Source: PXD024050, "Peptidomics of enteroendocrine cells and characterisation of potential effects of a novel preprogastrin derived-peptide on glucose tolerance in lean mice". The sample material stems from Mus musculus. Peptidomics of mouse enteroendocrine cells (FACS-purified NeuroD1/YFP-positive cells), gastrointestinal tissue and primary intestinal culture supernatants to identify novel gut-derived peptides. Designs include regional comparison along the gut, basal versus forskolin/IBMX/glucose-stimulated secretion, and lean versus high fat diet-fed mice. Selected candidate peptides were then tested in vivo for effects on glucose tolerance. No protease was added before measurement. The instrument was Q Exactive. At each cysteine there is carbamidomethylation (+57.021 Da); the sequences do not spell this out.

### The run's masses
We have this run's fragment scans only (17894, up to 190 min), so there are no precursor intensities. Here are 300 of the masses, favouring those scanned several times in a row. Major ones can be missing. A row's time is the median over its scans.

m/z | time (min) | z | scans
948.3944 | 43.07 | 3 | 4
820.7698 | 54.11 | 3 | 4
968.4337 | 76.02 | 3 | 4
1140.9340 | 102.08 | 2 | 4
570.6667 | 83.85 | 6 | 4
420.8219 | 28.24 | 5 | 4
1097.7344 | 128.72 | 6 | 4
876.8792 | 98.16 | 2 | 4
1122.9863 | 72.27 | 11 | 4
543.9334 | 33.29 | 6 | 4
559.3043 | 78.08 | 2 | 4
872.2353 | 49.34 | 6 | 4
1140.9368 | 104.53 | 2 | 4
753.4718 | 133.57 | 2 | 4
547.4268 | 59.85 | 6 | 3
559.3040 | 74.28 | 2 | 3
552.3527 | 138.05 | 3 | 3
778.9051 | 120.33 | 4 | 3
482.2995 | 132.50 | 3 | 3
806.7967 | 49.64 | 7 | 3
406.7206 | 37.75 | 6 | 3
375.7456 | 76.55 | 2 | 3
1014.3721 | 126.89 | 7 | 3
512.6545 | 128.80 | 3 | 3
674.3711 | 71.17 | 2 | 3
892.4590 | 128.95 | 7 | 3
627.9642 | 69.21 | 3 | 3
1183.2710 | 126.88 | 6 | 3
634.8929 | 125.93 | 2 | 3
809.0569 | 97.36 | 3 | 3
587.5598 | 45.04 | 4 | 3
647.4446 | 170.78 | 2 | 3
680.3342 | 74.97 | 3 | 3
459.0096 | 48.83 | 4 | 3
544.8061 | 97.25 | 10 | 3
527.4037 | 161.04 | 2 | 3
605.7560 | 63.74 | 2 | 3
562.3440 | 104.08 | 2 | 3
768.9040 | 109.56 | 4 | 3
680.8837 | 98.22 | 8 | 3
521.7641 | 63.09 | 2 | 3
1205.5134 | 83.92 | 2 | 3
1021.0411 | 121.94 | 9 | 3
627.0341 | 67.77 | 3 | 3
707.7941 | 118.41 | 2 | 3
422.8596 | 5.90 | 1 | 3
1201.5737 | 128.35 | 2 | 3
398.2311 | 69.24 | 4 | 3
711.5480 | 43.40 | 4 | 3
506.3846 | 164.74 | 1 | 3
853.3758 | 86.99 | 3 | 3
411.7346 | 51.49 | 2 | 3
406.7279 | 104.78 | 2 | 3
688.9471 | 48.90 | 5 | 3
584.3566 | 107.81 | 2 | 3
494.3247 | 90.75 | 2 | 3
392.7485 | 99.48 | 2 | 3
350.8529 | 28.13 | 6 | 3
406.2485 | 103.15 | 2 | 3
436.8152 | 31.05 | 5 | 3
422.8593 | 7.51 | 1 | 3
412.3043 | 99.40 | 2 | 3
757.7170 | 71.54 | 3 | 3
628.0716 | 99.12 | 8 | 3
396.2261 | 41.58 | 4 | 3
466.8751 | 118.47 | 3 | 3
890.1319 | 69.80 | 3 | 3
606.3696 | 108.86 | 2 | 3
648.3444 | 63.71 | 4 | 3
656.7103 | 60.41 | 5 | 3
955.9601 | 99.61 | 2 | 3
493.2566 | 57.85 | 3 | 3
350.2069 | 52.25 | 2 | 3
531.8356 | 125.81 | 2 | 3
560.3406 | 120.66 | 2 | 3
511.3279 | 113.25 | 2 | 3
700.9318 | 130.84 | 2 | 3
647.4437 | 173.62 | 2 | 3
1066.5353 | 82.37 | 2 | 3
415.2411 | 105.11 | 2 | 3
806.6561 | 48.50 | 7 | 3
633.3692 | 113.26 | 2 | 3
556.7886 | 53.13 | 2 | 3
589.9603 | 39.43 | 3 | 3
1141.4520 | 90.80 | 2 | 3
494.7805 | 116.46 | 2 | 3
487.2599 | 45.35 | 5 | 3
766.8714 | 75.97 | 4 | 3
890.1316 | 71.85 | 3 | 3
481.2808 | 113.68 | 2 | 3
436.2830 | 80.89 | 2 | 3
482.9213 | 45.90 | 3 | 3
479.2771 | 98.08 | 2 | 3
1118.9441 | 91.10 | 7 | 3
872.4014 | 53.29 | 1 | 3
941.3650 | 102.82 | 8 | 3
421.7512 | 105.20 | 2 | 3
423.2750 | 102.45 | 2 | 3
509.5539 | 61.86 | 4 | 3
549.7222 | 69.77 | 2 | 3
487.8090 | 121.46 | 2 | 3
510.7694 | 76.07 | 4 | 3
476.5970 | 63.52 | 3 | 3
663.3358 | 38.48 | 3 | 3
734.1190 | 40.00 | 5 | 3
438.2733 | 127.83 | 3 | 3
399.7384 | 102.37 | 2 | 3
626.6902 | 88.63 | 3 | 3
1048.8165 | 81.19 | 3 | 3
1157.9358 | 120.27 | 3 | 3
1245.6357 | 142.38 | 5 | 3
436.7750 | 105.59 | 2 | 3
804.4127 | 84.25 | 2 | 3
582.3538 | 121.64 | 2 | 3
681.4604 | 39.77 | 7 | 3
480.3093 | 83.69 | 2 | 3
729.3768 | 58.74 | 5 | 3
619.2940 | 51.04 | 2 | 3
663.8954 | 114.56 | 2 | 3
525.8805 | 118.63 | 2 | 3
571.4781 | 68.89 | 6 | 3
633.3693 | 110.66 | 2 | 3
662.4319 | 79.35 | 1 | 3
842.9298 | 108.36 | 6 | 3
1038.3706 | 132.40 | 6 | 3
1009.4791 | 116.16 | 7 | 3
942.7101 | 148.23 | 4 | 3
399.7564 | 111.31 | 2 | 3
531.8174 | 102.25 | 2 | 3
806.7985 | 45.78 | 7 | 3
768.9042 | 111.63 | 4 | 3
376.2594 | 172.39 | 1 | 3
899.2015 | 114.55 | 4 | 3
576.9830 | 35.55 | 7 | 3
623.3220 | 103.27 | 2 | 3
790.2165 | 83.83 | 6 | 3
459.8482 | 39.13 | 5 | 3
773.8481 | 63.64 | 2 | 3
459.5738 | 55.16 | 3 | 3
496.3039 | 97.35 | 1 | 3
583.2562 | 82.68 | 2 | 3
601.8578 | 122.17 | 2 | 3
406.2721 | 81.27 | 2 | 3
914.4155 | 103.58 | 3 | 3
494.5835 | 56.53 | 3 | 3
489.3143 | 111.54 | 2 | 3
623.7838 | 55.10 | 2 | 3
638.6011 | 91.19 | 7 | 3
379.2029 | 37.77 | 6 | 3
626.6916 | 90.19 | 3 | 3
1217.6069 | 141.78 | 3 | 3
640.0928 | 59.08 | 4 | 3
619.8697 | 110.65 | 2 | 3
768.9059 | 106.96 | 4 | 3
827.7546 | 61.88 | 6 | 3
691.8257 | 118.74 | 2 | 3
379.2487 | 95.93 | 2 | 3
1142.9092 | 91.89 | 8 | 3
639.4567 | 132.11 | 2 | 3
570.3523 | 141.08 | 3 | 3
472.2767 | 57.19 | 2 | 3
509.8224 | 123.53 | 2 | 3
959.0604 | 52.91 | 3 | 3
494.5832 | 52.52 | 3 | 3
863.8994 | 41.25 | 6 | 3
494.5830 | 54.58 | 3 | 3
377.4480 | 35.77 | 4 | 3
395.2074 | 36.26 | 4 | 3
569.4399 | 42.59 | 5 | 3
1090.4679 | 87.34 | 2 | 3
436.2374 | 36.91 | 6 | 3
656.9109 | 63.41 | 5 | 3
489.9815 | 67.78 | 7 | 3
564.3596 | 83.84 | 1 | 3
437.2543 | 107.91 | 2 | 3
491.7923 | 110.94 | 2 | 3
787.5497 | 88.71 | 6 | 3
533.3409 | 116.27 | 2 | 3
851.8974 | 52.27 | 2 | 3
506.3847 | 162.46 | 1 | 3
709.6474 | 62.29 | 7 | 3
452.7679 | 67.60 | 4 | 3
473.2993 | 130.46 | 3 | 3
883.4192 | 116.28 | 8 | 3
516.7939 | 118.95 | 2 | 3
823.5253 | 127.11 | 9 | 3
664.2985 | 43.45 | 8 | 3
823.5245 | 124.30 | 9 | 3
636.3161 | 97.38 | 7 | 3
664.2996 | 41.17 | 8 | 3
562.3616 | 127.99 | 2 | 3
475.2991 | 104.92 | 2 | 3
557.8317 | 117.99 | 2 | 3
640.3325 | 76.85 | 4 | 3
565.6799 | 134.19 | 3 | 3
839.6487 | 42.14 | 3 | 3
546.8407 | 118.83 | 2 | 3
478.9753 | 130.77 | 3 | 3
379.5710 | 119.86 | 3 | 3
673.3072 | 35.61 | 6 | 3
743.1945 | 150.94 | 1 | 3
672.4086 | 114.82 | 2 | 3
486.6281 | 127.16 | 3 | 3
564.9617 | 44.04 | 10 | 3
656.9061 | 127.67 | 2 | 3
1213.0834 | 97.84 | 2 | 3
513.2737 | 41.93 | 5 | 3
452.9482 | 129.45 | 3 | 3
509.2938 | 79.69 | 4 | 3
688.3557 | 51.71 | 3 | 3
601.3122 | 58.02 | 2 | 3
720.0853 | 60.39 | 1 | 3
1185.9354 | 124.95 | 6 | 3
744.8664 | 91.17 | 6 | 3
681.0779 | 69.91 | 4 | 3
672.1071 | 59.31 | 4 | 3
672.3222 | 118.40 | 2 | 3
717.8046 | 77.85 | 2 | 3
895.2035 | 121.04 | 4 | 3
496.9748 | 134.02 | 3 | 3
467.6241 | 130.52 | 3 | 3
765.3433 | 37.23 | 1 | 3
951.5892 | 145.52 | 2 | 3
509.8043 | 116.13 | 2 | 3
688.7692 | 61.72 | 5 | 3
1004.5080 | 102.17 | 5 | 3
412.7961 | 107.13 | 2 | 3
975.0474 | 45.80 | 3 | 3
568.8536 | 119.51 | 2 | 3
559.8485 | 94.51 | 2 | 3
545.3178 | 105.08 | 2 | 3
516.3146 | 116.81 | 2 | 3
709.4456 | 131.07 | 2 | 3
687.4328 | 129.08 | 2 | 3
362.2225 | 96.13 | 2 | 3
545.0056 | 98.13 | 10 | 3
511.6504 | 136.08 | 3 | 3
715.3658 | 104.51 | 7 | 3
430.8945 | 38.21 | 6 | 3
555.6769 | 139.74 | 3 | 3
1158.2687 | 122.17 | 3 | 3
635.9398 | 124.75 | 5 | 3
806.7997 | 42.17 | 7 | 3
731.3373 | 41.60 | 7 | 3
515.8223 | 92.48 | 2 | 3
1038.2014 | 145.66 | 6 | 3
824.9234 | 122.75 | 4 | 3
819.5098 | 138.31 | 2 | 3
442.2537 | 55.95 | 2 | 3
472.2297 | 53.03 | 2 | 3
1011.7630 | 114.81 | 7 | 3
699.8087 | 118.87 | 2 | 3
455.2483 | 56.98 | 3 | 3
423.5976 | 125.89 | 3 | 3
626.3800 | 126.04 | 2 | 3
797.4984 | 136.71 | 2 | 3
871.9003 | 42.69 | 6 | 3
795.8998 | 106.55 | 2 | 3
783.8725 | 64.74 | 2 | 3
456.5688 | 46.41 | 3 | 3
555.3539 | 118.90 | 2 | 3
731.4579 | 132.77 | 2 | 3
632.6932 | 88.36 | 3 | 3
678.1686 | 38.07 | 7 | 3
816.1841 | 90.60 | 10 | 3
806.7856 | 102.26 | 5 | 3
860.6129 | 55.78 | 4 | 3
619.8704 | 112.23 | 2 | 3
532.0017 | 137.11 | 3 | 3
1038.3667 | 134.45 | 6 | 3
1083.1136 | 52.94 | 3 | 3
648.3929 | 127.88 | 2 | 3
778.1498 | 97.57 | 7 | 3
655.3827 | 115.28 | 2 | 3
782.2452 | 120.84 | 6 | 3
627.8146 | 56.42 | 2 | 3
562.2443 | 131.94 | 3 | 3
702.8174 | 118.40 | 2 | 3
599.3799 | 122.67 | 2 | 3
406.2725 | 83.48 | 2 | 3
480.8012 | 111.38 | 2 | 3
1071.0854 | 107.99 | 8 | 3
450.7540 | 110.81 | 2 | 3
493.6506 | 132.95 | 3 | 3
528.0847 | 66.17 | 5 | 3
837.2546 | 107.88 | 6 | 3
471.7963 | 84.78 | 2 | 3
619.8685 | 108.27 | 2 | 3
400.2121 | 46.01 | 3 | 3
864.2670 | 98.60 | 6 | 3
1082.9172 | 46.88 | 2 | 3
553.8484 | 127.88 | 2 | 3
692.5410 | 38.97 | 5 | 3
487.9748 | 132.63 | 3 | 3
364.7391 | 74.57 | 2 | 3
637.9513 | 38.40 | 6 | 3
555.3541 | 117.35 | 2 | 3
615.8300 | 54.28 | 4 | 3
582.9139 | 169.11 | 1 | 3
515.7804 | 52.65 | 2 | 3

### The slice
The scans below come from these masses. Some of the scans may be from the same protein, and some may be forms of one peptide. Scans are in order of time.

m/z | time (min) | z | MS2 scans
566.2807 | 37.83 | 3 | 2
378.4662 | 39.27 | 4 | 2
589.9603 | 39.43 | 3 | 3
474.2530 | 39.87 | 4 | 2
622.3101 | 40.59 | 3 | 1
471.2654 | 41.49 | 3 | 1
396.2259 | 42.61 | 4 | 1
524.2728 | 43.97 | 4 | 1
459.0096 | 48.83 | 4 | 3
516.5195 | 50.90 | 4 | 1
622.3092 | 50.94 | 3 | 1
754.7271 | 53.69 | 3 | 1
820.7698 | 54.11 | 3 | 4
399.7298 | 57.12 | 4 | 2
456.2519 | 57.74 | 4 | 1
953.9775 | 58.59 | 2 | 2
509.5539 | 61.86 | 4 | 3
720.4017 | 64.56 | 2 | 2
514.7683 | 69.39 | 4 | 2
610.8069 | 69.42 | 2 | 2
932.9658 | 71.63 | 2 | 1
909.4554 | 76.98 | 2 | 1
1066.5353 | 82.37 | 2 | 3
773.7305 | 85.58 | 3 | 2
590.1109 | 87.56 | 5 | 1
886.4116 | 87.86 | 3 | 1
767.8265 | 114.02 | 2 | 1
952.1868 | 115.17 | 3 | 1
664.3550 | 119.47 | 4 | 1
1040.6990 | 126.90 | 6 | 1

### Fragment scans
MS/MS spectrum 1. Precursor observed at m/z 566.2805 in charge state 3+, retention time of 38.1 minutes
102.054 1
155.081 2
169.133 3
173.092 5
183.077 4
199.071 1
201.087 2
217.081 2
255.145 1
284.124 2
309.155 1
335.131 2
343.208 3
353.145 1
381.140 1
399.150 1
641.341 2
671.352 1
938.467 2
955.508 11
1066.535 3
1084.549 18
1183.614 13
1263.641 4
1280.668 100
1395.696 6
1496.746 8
Top hit: EATDPVEQRAQEAPR, probability 0.99
Assignments: y3 (343.208), y6 (671.352), y8 (955.508), y9 (1084.549), y10 (1183.614), y11 (1280.668), y12 (1395.696), y13 (1496.746), b2 (201.087), y2-17 (255.145), y9-18 (1066.535), y11-17 (1263.641), b2-18 (183.077), b3-18 (284.124), b4-18 (399.150), a1 (102.054), a2 (173.092), internal TD-18 (199.071), internal TD (217.081)

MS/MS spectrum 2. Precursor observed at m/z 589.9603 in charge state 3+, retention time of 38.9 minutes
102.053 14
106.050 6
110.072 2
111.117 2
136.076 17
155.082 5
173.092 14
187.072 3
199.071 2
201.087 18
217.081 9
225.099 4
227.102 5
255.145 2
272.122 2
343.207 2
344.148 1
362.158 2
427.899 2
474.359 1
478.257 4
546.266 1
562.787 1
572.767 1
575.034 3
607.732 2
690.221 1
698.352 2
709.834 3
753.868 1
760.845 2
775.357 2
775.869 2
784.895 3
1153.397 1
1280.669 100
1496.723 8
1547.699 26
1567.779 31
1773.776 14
Against scan 1, the neutral mass is about 71.04 Da heavier. The peaks in common include scan 1's y3 and y11. Shifted by that mass: that scan's b2 to 272.122 (b3 here), y13 to 1567.779 (y14 here).
Top hit: AEATDPVEQRAQEAPR, probability 0.90
Assignments: y3 (343.207), y8^2 (478.257), y11 (1280.669), y12^2 (698.352), y14 (1567.779), b2 (201.087), b3 (272.122), y2-17 (255.145), a2 (173.092), internal TD-18 (199.071), internal TD (217.081), imm E (102.053)

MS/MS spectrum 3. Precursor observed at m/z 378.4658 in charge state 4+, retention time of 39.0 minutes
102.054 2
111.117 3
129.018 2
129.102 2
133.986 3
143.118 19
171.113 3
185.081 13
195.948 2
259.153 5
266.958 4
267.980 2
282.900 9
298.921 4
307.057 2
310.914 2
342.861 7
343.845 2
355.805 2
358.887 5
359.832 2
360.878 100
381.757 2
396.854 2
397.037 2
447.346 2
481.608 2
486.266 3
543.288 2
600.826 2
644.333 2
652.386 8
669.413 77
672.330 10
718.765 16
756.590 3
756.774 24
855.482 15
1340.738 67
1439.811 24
Top hit: AVLRTDGEPRARLG, probability 0.85
Assignments: y6 (669.413), y8 (855.482), y12 (1340.738), y13 (1439.811), b2 (171.113), y6-17 (652.386), a2 (143.118), internal LRTD (486.266), imm E (102.054)

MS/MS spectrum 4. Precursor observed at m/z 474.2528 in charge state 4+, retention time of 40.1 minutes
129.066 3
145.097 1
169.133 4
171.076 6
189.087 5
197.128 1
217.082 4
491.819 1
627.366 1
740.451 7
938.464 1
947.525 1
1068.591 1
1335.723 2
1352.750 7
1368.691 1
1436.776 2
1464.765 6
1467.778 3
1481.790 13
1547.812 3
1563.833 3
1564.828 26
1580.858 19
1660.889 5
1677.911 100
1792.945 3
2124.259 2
Top hit: TDPVEQRAQEAPRRQL, probability 0.90
Assignments: y6 (740.451), y9 (1068.591), y11 (1352.750), y12 (1481.790), y13 (1580.858), y14 (1677.911), y15 (1792.945), b2 (217.082), y11-17 (1335.723), y12-17 (1464.765), y13-17 (1563.833), y14-17 (1660.889), a2 (189.087), internal PV-28 (169.133), internal PV (197.128)

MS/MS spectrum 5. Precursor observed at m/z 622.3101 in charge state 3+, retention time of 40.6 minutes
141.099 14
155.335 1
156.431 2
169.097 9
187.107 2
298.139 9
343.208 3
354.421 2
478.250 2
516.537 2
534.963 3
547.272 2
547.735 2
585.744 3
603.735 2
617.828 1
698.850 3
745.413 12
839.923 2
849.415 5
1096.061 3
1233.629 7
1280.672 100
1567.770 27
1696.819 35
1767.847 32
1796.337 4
Against scan 2, the neutral mass is about 97.05 Da heavier. The peaks in common include scan 2's y3, y8^2, y11 and y14. Shifted by that mass: that scan's b2 to 298.139 (b3 here).
Top hit: PAEATDPVEQRAQEAPR, probability 0.90
Assignments: y3 (343.208), y8^2 (478.250), y11 (1280.672), y14 (1567.770), y15 (1696.819), y16 (1767.847), b2 (169.097), b3 (298.139), y15-18^2 (839.923)

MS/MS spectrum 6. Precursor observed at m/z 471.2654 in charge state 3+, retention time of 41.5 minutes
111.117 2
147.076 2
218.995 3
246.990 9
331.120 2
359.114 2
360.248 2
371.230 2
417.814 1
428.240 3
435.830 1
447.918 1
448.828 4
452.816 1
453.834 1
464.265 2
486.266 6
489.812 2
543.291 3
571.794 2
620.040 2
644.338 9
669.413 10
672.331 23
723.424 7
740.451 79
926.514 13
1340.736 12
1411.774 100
Top hit: LRTDGEPRARLGA, probability 0.90
Assignments: y2 (147.076), y7 (740.451), y9 (926.514), y11^2 (571.794), b4 (486.266), b5 (543.291), b6 (672.331), y7-17 (723.424), a6 (644.338), precursor (1411.774)

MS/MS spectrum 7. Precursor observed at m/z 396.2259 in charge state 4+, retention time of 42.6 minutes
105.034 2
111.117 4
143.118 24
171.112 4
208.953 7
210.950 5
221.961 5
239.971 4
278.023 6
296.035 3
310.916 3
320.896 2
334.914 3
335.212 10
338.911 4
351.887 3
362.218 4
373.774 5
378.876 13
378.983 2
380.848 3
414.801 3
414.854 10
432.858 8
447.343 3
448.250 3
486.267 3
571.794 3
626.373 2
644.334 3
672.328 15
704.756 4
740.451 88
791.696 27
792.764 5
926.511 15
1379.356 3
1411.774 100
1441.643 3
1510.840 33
Against scan 3, this peptide measures about 71.04 Da heavier. Recurring here: that scan's b2. Shifted by that mass: scan 3's y6 to 740.451 (y7 here), y8 to 926.511 (y9 here), y12 to 1411.774 (y13 here), y13 to 1510.840 (y14 here).
Top hit: AVLRTDGEPRARLGA, probability 0.90
Assignments: y7 (740.451), y9 (926.511), y11^2 (571.794), y13 (1411.774), y14 (1510.840), b2 (171.112), y6-17 (626.373), y7-17^2 (362.218), a2 (143.118), internal LRTD (486.267)

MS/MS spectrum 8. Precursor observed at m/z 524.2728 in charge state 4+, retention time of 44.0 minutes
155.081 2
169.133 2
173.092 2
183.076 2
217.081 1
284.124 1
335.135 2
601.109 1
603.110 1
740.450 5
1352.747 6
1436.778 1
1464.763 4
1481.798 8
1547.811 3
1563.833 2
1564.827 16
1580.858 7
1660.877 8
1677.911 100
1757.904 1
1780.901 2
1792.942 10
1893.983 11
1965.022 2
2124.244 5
Relative to scan 4, the neutral mass is about 200.08 Da heavier. Recurring here: scan 4's y6, y11, y12, y13, y14 and y15.
Top hit: EATDPVEQRAQEAPRRQL, probability 0.90
Assignments: y6 (740.450), y11 (1352.747), y12 (1481.798), y13 (1580.858), y14 (1677.911), y15 (1792.942), y16 (1893.983), y17 (1965.022), y12-17 (1464.763), y13-17 (1563.833), y14-17 (1660.877), b2-18 (183.076), b3-18 (284.124), a2 (173.092), internal TD (217.081)

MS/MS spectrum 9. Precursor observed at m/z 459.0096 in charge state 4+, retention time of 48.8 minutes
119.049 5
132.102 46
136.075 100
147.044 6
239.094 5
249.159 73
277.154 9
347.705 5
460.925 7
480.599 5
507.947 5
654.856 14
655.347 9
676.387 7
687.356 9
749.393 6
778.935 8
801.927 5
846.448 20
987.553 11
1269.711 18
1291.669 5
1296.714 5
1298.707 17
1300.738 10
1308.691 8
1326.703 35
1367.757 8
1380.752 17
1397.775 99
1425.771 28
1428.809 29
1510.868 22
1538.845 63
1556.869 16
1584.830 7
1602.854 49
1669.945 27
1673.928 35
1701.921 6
Top hit: YIQQVRKAPSGRMSVL, probability 0.99
Assignments: y1 (132.102), y7 (749.393), y8 (846.448), y12 (1300.738), y13 (1428.809), y14 (1556.869), y14^2 (778.935), y15 (1669.945), b2 (277.154), b14 (1602.854), b14^2 (801.927), b15 (1701.921), y14-18 (1538.845), b12-17 (1367.757), b14-18 (1584.830), a2 (249.159), a15 (1673.928), imm Y (136.075)

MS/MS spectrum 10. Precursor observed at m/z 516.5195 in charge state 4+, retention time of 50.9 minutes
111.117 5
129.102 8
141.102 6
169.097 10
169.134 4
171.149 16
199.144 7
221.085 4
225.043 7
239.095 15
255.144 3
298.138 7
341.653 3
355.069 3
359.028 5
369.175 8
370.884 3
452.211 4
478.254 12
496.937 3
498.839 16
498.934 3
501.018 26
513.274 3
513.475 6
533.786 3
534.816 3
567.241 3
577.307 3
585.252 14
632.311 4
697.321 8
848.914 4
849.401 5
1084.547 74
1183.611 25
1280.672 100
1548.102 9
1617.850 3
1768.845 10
Compared with scan 1, this peptide measures about 366.23 Da heavier. The peaks in common include scan 1's y9, y10 and y11.
Top hit: VVPAEATDPVEQRAQEAPR, probability 0.90
Assignments: y8^2 (478.254), y9 (1084.547), y10 (1183.611), y11 (1280.672), y15^2 (848.914), b2 (199.144), y2-17 (255.144), a2 (171.149), internal PA-28 (141.102), internal PA (169.097), internal PAE (298.138), internal PAEA (369.175), internal VEQR (513.274), internal PAEATD (585.252)

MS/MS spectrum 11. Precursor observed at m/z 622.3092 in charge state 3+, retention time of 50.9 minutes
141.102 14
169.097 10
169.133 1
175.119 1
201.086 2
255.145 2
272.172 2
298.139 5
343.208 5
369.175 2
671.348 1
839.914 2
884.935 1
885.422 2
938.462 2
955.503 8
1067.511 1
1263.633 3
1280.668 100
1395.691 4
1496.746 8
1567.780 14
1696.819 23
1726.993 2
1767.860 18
Same precursor as scan 5, but 10 min later. Shared peaks include scan 5's b2, b3, y3, y11, y14, y15 and y16.
Top hit: PAEATDPVEQRAQEAPR, probability 0.99
Assignments: y1 (175.119), y2 (272.172), y3 (343.208), y6 (671.348), y8 (955.503), y11 (1280.668), y12 (1395.691), y13 (1496.746), y14 (1567.780), y15 (1696.819), y16 (1767.860), b2 (169.097), b3 (298.139), b4 (369.175), y2-17 (255.145), y11-17 (1263.633), y15-18^2 (839.914), a2 (141.102), internal AE (201.086)

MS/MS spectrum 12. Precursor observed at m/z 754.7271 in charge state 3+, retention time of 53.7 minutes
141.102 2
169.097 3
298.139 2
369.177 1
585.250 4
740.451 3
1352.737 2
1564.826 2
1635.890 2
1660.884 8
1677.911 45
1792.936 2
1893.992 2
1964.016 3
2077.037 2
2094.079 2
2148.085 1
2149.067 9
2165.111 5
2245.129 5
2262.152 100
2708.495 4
Relative to scan 8, this peptide measures about 168.10 Da heavier. Shared peaks include scan 8's y6, y11, y14, y15 and y16.
Top hit: PAEATDPVEQRAQEAPRRQL, probability 0.90
Assignments: y6 (740.451), y11 (1352.737), y14 (1677.911), y15 (1792.936), y16 (1893.992), y18 (2094.079), y19 (2165.111), b2 (169.097), b3 (298.139), b4 (369.177), b6 (585.250), y14-17 (1660.884), y18-17 (2077.037), y19-17 (2148.085), a2 (141.102), precursor (2262.152)

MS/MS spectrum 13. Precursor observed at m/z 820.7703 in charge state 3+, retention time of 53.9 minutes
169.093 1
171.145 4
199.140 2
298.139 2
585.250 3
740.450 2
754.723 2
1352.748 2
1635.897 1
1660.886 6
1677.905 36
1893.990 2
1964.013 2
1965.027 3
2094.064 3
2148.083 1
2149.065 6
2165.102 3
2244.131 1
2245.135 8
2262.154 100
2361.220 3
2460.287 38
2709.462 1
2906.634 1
Compared with scan 12, the neutral mass is about 198.13 Da heavier. Recurring here: that scan's y6, y11, y14, y16, y18 and y19.
Top hit: VVPAEATDPVEQRAQEAPRRQL, probability 0.90
Assignments: y6 (740.450), y11 (1352.748), y14 (1677.905), y16 (1893.990), y17 (1965.027), y18 (2094.064), y19 (2165.102), y20 (2262.154), y20^3 (754.723), y21 (2361.220), y14-17 (1660.886), y19-17 (2148.083), y20-18 (2244.131), y20-17 (2245.135), precursor (2460.287), internal PAE (298.139), internal PAEATD (585.250)

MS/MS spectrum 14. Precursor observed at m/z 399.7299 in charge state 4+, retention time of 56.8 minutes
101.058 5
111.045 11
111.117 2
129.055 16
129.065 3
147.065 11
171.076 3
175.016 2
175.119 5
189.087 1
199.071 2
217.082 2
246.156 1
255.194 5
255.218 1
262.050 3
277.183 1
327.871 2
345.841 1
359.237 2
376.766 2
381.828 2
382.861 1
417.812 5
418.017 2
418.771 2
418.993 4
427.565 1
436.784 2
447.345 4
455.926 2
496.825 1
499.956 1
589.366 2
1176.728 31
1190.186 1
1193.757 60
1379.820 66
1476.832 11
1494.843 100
Top hit: TDGEPRARLGALLAR, probability 0.90
Assignments: y1 (175.119), y2 (246.156), y3 (359.237), y11 (1193.757), y13 (1379.820), y14 (1494.843), b2 (217.082), y11-17 (1176.728), y14-18 (1476.832), b2-18 (199.071), a2 (189.087), internal GA (129.065)

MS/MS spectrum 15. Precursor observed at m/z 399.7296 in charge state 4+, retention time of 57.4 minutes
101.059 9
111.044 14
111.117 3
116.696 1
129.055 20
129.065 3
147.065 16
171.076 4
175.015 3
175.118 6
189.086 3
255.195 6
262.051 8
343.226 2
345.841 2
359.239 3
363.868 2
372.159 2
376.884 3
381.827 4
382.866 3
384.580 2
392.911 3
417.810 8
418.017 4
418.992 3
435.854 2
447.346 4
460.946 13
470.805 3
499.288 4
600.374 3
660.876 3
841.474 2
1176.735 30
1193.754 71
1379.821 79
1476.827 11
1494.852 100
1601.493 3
The same precursor as scan 14. The peaks in common include scan 14's y1, y3, y11, y13 and y14.
Top hit: TDGEPRARLGALLAR, probability 0.98
Assignments: y1 (175.118), y3 (359.239), y6 (600.374), y9^2 (470.805), y11 (1193.754), y13 (1379.821), y14 (1494.852), y11-17 (1176.735), y14-18 (1476.827), a2 (189.086), internal GA (129.065)

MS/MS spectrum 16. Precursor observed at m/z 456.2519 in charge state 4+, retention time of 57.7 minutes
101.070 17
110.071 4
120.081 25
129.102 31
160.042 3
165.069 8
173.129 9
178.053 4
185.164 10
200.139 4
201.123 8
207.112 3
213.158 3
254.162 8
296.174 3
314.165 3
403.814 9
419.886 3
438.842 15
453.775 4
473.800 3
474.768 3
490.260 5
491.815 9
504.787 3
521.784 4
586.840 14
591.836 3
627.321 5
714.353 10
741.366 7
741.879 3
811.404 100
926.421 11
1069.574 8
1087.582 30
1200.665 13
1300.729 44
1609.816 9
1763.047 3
Top hit: VLKNLQSLDPSHRISD, probability 0.90
Assignments: y4 (490.260), y5 (627.321), y5^2 (314.165), y6 (714.353), y7 (811.404), y8 (926.421), y13^2 (741.366), y14 (1609.816), b2 (213.158), a2 (185.164), imm Q (101.070), imm H (110.071)

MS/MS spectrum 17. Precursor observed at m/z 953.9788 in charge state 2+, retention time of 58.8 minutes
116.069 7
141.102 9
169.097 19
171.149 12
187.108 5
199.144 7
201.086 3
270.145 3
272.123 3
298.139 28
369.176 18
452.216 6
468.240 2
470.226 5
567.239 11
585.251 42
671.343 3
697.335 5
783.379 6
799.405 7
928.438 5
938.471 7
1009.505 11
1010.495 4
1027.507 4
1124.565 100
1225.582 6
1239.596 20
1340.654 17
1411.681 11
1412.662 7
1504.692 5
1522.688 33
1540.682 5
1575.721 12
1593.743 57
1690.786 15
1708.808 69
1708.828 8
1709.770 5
Compared with scan 10, this peptide measures about 156.11 Da lighter. The peaks in common include scan 10's b2. Shifted by that mass: scan 10's y9 to 928.438 (y8 here), y10 to 1027.507 (y9 here), y11 to 1124.565 (y10 here).
Top hit: VVPAEATDPVEQRAQEAP, probability 0.99
Assignments: y1 (116.069), y2 (187.108), y6 (671.343), y7 (799.405), y8 (928.438), y9 (1027.507), y10 (1124.565), y11 (1239.596), y12 (1340.654), y13 (1411.681), y16 (1708.808), b2 (199.144), b8 (783.379), y2-18 (169.097), y3-18 (298.139), y9-18 (1009.505), y9-17 (1010.495), y13-18^2 (697.335), y14-18 (1522.688), y15-18 (1593.743), y16-18 (1690.786), a2 (171.149), internal AE (201.086), internal AEA (272.123), internal PAEA (369.176), internal PAEAT (470.226), internal PAEATD (585.251)

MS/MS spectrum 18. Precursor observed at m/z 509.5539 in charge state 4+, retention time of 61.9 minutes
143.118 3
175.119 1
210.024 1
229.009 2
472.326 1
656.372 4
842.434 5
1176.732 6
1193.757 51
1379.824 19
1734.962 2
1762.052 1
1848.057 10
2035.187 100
Compared with scan 14, this peptide measures about 439.30 Da heavier. Shared peaks include that scan's y1, y11 and y13. Shifted by that mass: scan 14's b2 to 656.372 (b6 here).
Top hit: AVLRTDGEPRARLGALLAR, probability 0.60
Assignments: y1 (175.119), y4 (472.326), y11 (1193.757), y13 (1379.824), b6 (656.372), b8 (842.434), y11-17 (1176.732), y16-17 (1734.962), y17-17 (1848.057), a2 (143.118), precursor (2035.187)

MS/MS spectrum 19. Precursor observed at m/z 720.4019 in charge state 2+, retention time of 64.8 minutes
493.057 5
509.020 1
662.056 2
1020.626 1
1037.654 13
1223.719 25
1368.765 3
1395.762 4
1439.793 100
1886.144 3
Top hit: TDGEPRARLGALLA, probability 0.60
Assignments: y10 (1037.654), y12 (1223.719), y10-17 (1020.626), precursor (1439.793)

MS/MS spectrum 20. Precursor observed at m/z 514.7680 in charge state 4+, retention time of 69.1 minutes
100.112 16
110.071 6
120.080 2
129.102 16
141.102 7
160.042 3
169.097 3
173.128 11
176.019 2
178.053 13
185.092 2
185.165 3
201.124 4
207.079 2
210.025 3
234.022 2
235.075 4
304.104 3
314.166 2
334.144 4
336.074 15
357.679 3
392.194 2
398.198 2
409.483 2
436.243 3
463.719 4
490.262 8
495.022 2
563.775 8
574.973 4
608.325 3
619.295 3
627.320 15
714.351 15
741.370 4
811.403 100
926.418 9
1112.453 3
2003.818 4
Against scan 16, this peptide measures about 234.06 Da heavier. Shared peaks include scan 16's y4, y5, y5^2, y6, y7 and y13^2.
Top hit: M[+15.9949]SVLKNLQSLDPSHRISD, probability 0.99
Assignments: y4 (490.262), y5 (627.320), y5^2 (314.166), y6 (714.351), y6^2 (357.679), y7 (811.403), y8^2 (463.719), y10^2 (563.775), y13^2 (741.370), b2 (235.075), b3 (334.144), b15^3 (574.973), y11-17^2 (619.295), a2 (207.079), internal SL-28 (173.128), internal PS (185.092), internal SL (201.124), imm H (110.071)

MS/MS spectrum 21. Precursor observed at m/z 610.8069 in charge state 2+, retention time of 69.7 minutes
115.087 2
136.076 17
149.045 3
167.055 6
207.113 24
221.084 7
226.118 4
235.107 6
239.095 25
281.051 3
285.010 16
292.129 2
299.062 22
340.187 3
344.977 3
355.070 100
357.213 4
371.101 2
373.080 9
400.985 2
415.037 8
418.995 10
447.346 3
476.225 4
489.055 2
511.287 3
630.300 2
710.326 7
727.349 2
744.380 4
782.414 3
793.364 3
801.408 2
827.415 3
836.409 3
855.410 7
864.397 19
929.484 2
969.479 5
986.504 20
Top hit: AYGFRDPGPQL, probability 0.90
Assignments: y3 (357.213), y5 (511.287), y7 (782.414), y8 (929.484), y9 (986.504), b2 (235.107), b3 (292.129), b6 (710.326), b8 (864.397), y3-17 (340.187), y9-17 (969.479), a2 (207.113), a8 (836.409), internal GFRD (476.225), imm Y (136.076)

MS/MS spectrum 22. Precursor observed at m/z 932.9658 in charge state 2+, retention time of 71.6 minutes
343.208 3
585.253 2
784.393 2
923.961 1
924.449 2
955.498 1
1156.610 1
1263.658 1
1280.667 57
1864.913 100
Same neutral mass as scan 11, at another charge, but 21 min later. Shared peaks include scan 11's y3, y8 and y11.
Top hit: PAEATDPVEQRAQEAPR, probability 0.90
Assignments: y3 (343.208), y8 (955.498), y11 (1280.667), y14^2 (784.393), b6 (585.253), precursor-18^2 (923.961), precursor-17^2 (924.449), precursor (1864.913)

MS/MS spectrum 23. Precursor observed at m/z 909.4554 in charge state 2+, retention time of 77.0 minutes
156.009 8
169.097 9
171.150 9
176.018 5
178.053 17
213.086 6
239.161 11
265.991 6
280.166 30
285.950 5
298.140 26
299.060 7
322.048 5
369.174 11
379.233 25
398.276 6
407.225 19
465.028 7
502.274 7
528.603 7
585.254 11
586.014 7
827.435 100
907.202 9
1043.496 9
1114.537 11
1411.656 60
Top hit: [-17.0265]-QPVVPAEATDPVEQRAQ, probability 0.90
Assignments: y4 (502.274), y7 (827.435), y9 (1043.496), y10 (1114.537), y13 (1411.656), b4 (407.225), a3 (280.166), a4 (379.233), internal PA (169.097), internal DP (213.086), internal PAEA (369.174)

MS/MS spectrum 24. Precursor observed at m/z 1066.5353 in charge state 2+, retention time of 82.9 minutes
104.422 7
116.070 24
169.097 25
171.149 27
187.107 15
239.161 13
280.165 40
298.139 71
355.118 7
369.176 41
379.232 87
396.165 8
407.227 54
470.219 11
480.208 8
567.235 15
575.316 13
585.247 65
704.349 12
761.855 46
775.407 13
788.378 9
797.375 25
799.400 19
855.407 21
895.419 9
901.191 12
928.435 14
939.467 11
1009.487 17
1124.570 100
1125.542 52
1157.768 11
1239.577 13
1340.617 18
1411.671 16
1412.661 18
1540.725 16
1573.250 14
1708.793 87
Relative to scan 17, the neutral mass is about 225.11 Da heavier. Recurring here: scan 17's y1, y2, y7, y8, y10, y11, y13 and y16.
Top hit: QPVVPAEATDPVEQRAQEAP, probability 0.90
Assignments: y1 (116.070), y2 (187.107), y7 (799.400), y8 (928.435), y10 (1124.570), y11 (1239.577), y12 (1340.617), y13 (1411.671), y14 (1540.725), y16 (1708.793), y2-18 (169.097), y3-18 (298.139), y9-18 (1009.487), y14-18^2 (761.855), y15-18^2 (797.375), y17-18^2 (895.419), b4-17 (407.227), b6-17 (575.316), b7-17 (704.349), b8-17 (775.407), internal PAEA (369.176), internal PAEAT (470.219), internal PAEATD (585.247)

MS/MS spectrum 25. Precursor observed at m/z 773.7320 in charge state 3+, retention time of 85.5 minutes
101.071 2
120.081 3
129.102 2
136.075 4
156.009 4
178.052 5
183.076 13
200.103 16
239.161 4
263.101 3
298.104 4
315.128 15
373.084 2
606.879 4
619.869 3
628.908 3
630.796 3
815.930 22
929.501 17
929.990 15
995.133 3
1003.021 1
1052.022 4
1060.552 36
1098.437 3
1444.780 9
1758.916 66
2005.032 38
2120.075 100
Top hit: AQDFVQWLMNTKRNRNNIA, probability 0.90
Assignments: y12 (1444.780), y13^2 (815.930), y14 (1758.916), y15^2 (929.501), y16 (2005.032), y16^2 (1003.021), y17 (2120.075), y17^2 (1060.552), b2 (200.103), b3 (315.128), y17-17^2 (1052.022), b2-17 (183.076), b3-17 (298.104), internal DF (263.101), imm Q (101.071), imm F (120.081)

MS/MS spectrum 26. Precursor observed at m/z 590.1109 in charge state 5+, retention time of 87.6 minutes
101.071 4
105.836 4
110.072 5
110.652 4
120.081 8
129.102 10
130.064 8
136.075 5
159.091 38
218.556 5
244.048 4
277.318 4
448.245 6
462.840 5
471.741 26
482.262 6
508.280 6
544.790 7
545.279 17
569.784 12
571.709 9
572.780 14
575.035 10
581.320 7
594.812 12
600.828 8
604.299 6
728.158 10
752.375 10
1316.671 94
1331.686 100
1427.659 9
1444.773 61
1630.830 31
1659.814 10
Top hit: LDSRRAQDFVQWLMNTKRNRNNIA, probability 0.90
Assignments: y10^2 (600.828), y11 (1331.686), y12 (1444.773), y12^3 (482.262), y13 (1630.830), b8^2 (471.741), b9^2 (545.279), b10^2 (594.812), b11 (1316.671), imm Q (101.071), imm F (120.081), imm W (159.091)

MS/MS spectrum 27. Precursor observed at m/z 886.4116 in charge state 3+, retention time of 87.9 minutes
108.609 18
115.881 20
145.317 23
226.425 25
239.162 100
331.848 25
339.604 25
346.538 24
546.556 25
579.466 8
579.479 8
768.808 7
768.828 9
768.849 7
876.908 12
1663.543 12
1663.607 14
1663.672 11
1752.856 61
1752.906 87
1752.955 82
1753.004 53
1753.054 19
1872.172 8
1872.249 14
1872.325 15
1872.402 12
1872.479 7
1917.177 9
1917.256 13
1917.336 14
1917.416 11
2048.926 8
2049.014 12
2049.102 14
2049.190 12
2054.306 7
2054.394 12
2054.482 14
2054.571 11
Top hit: unidentified

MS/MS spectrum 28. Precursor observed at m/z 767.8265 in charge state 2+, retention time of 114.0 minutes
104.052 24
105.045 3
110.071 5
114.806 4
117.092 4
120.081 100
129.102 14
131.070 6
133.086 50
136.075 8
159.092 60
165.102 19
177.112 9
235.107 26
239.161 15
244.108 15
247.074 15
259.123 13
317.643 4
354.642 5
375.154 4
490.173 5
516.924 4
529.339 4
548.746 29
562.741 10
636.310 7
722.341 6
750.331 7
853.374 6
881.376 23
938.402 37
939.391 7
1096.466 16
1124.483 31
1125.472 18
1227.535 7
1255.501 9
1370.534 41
Top hit: ISDRDYMGWMDF-[-0.9840], probability 0.99
Assignments: y1 (165.102), b6 (750.331), b7 (881.376), b8 (938.402), b9 (1124.483), b9^2 (562.741), b10 (1255.501), b11 (1370.534), a6 (722.341), internal GW (244.108), internal MD (247.074), internal GWMD (490.173), imm M (104.052), imm F (120.081), imm Y (136.075), imm W (159.092)

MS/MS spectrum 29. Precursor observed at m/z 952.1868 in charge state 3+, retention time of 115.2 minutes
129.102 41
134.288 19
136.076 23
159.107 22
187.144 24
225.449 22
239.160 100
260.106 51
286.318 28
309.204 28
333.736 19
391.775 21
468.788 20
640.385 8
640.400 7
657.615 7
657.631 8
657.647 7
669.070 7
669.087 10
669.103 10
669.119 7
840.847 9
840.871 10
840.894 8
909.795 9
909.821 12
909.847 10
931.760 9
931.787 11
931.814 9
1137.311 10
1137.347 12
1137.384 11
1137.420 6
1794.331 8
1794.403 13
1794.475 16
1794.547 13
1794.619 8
Top hit: no reliable match

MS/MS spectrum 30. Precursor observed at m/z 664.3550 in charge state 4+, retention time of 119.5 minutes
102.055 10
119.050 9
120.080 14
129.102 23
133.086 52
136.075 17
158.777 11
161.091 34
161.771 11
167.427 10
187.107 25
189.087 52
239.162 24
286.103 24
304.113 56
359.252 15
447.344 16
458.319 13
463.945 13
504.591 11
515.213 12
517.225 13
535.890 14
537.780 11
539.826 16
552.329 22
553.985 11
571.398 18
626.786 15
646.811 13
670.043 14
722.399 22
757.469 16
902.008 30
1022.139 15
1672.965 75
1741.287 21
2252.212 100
Top hit: TSDVSSYLEGQAAKEFIAWLVKGR-[-0.9840], probability 0.90
Assignments: y3 (359.252), y4 (458.319), y5 (571.398), y15 (1672.965), y19^3 (722.399), y20 (2252.212), b2 (189.087), b3 (304.113), b3-18 (286.103), a2 (161.091), internal VS (187.107), imm E (102.055), imm F (120.080), imm Y (136.075)

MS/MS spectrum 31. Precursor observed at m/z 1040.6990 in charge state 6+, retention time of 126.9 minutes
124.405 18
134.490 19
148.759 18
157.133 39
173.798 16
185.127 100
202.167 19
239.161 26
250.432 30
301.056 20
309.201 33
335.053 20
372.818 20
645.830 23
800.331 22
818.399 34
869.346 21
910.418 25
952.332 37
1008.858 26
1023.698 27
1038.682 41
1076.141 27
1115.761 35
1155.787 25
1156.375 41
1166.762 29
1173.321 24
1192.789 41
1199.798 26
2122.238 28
Top hit: no peptide assigned

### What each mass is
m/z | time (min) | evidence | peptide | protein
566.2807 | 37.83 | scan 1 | EATDPVEQRAQEAPR | Cck
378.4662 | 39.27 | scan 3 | AVLRTDGEPRARLG | Cck
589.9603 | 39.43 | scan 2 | AEATDPVEQRAQEAPR | Cck
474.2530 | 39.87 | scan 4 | TDPVEQRAQEAPRRQL | Cck
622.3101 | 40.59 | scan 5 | PAEATDPVEQRAQEAPR | Cck
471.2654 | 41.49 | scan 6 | LRTDGEPRARLGA | Cck
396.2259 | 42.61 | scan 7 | AVLRTDGEPRARLGA | Cck
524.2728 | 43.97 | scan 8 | EATDPVEQRAQEAPRRQL | Cck
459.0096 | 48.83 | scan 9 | YIQQVRKAPSGRMSVL | Cck
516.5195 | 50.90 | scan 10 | VVPAEATDPVEQRAQEAPR | Cck
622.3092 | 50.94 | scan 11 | PAEATDPVEQRAQEAPR | Cck
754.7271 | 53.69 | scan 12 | PAEATDPVEQRAQEAPRRQL | Cck
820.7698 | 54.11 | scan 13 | VVPAEATDPVEQRAQEAPRRQL | Cck
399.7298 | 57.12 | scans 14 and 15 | TDGEPRARLGALLAR | Cck
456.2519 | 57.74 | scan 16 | VLKNLQSLDPSHRISD | Cck
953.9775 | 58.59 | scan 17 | VVPAEATDPVEQRAQEAP | Cck
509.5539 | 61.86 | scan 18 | AVLRTDGEPRARLGALLAR (uncertain) | Cck, if the peptide is right
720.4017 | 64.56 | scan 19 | TDGEPRARLGALLA (uncertain) | Cck, if the peptide is right
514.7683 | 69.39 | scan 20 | M[+15.9949]SVLKNLQSLDPSHRISD | Cck
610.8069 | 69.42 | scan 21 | AYGFRDPGPQL | -
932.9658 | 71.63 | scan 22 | PAEATDPVEQRAQEAPR | Cck
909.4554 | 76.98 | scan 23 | [-17.0265]-QPVVPAEATDPVEQRAQ | Cck
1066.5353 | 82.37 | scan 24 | QPVVPAEATDPVEQRAQEAP | Cck
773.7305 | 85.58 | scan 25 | AQDFVQWLMNTKRNRNNIA | Gcg
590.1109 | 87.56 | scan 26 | LDSRRAQDFVQWLMNTKRNRNNIA | Gcg
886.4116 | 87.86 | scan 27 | unknown | -
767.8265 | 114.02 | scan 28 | ISDRDYMGWMDF-[-0.9840] | Cck
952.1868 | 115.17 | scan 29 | unknown | -
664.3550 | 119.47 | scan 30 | TSDVSSYLEGQAAKEFIAWLVKGR-[-0.9840] | Gcg
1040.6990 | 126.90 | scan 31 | unknown | -

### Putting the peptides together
- Scans 1, 2, 3, 4, 5, 6, 7, 8, 9, 10, 11, 12, 13, 14, 15, 16, 17, 20, 22, 23, 24 and 28: 19 peptides of Cholecystokinin (Cck, P09240). These scans cover residues 21-44 and 46-103 of its 115 residues. Scans 18 and 19 may belong here too.
- Scans 25, 26 and 30: 3 peptides of Pro-glucagon (Gcg, P55095). These scans cover residues 66-89 and 104-127 of its 180 residues.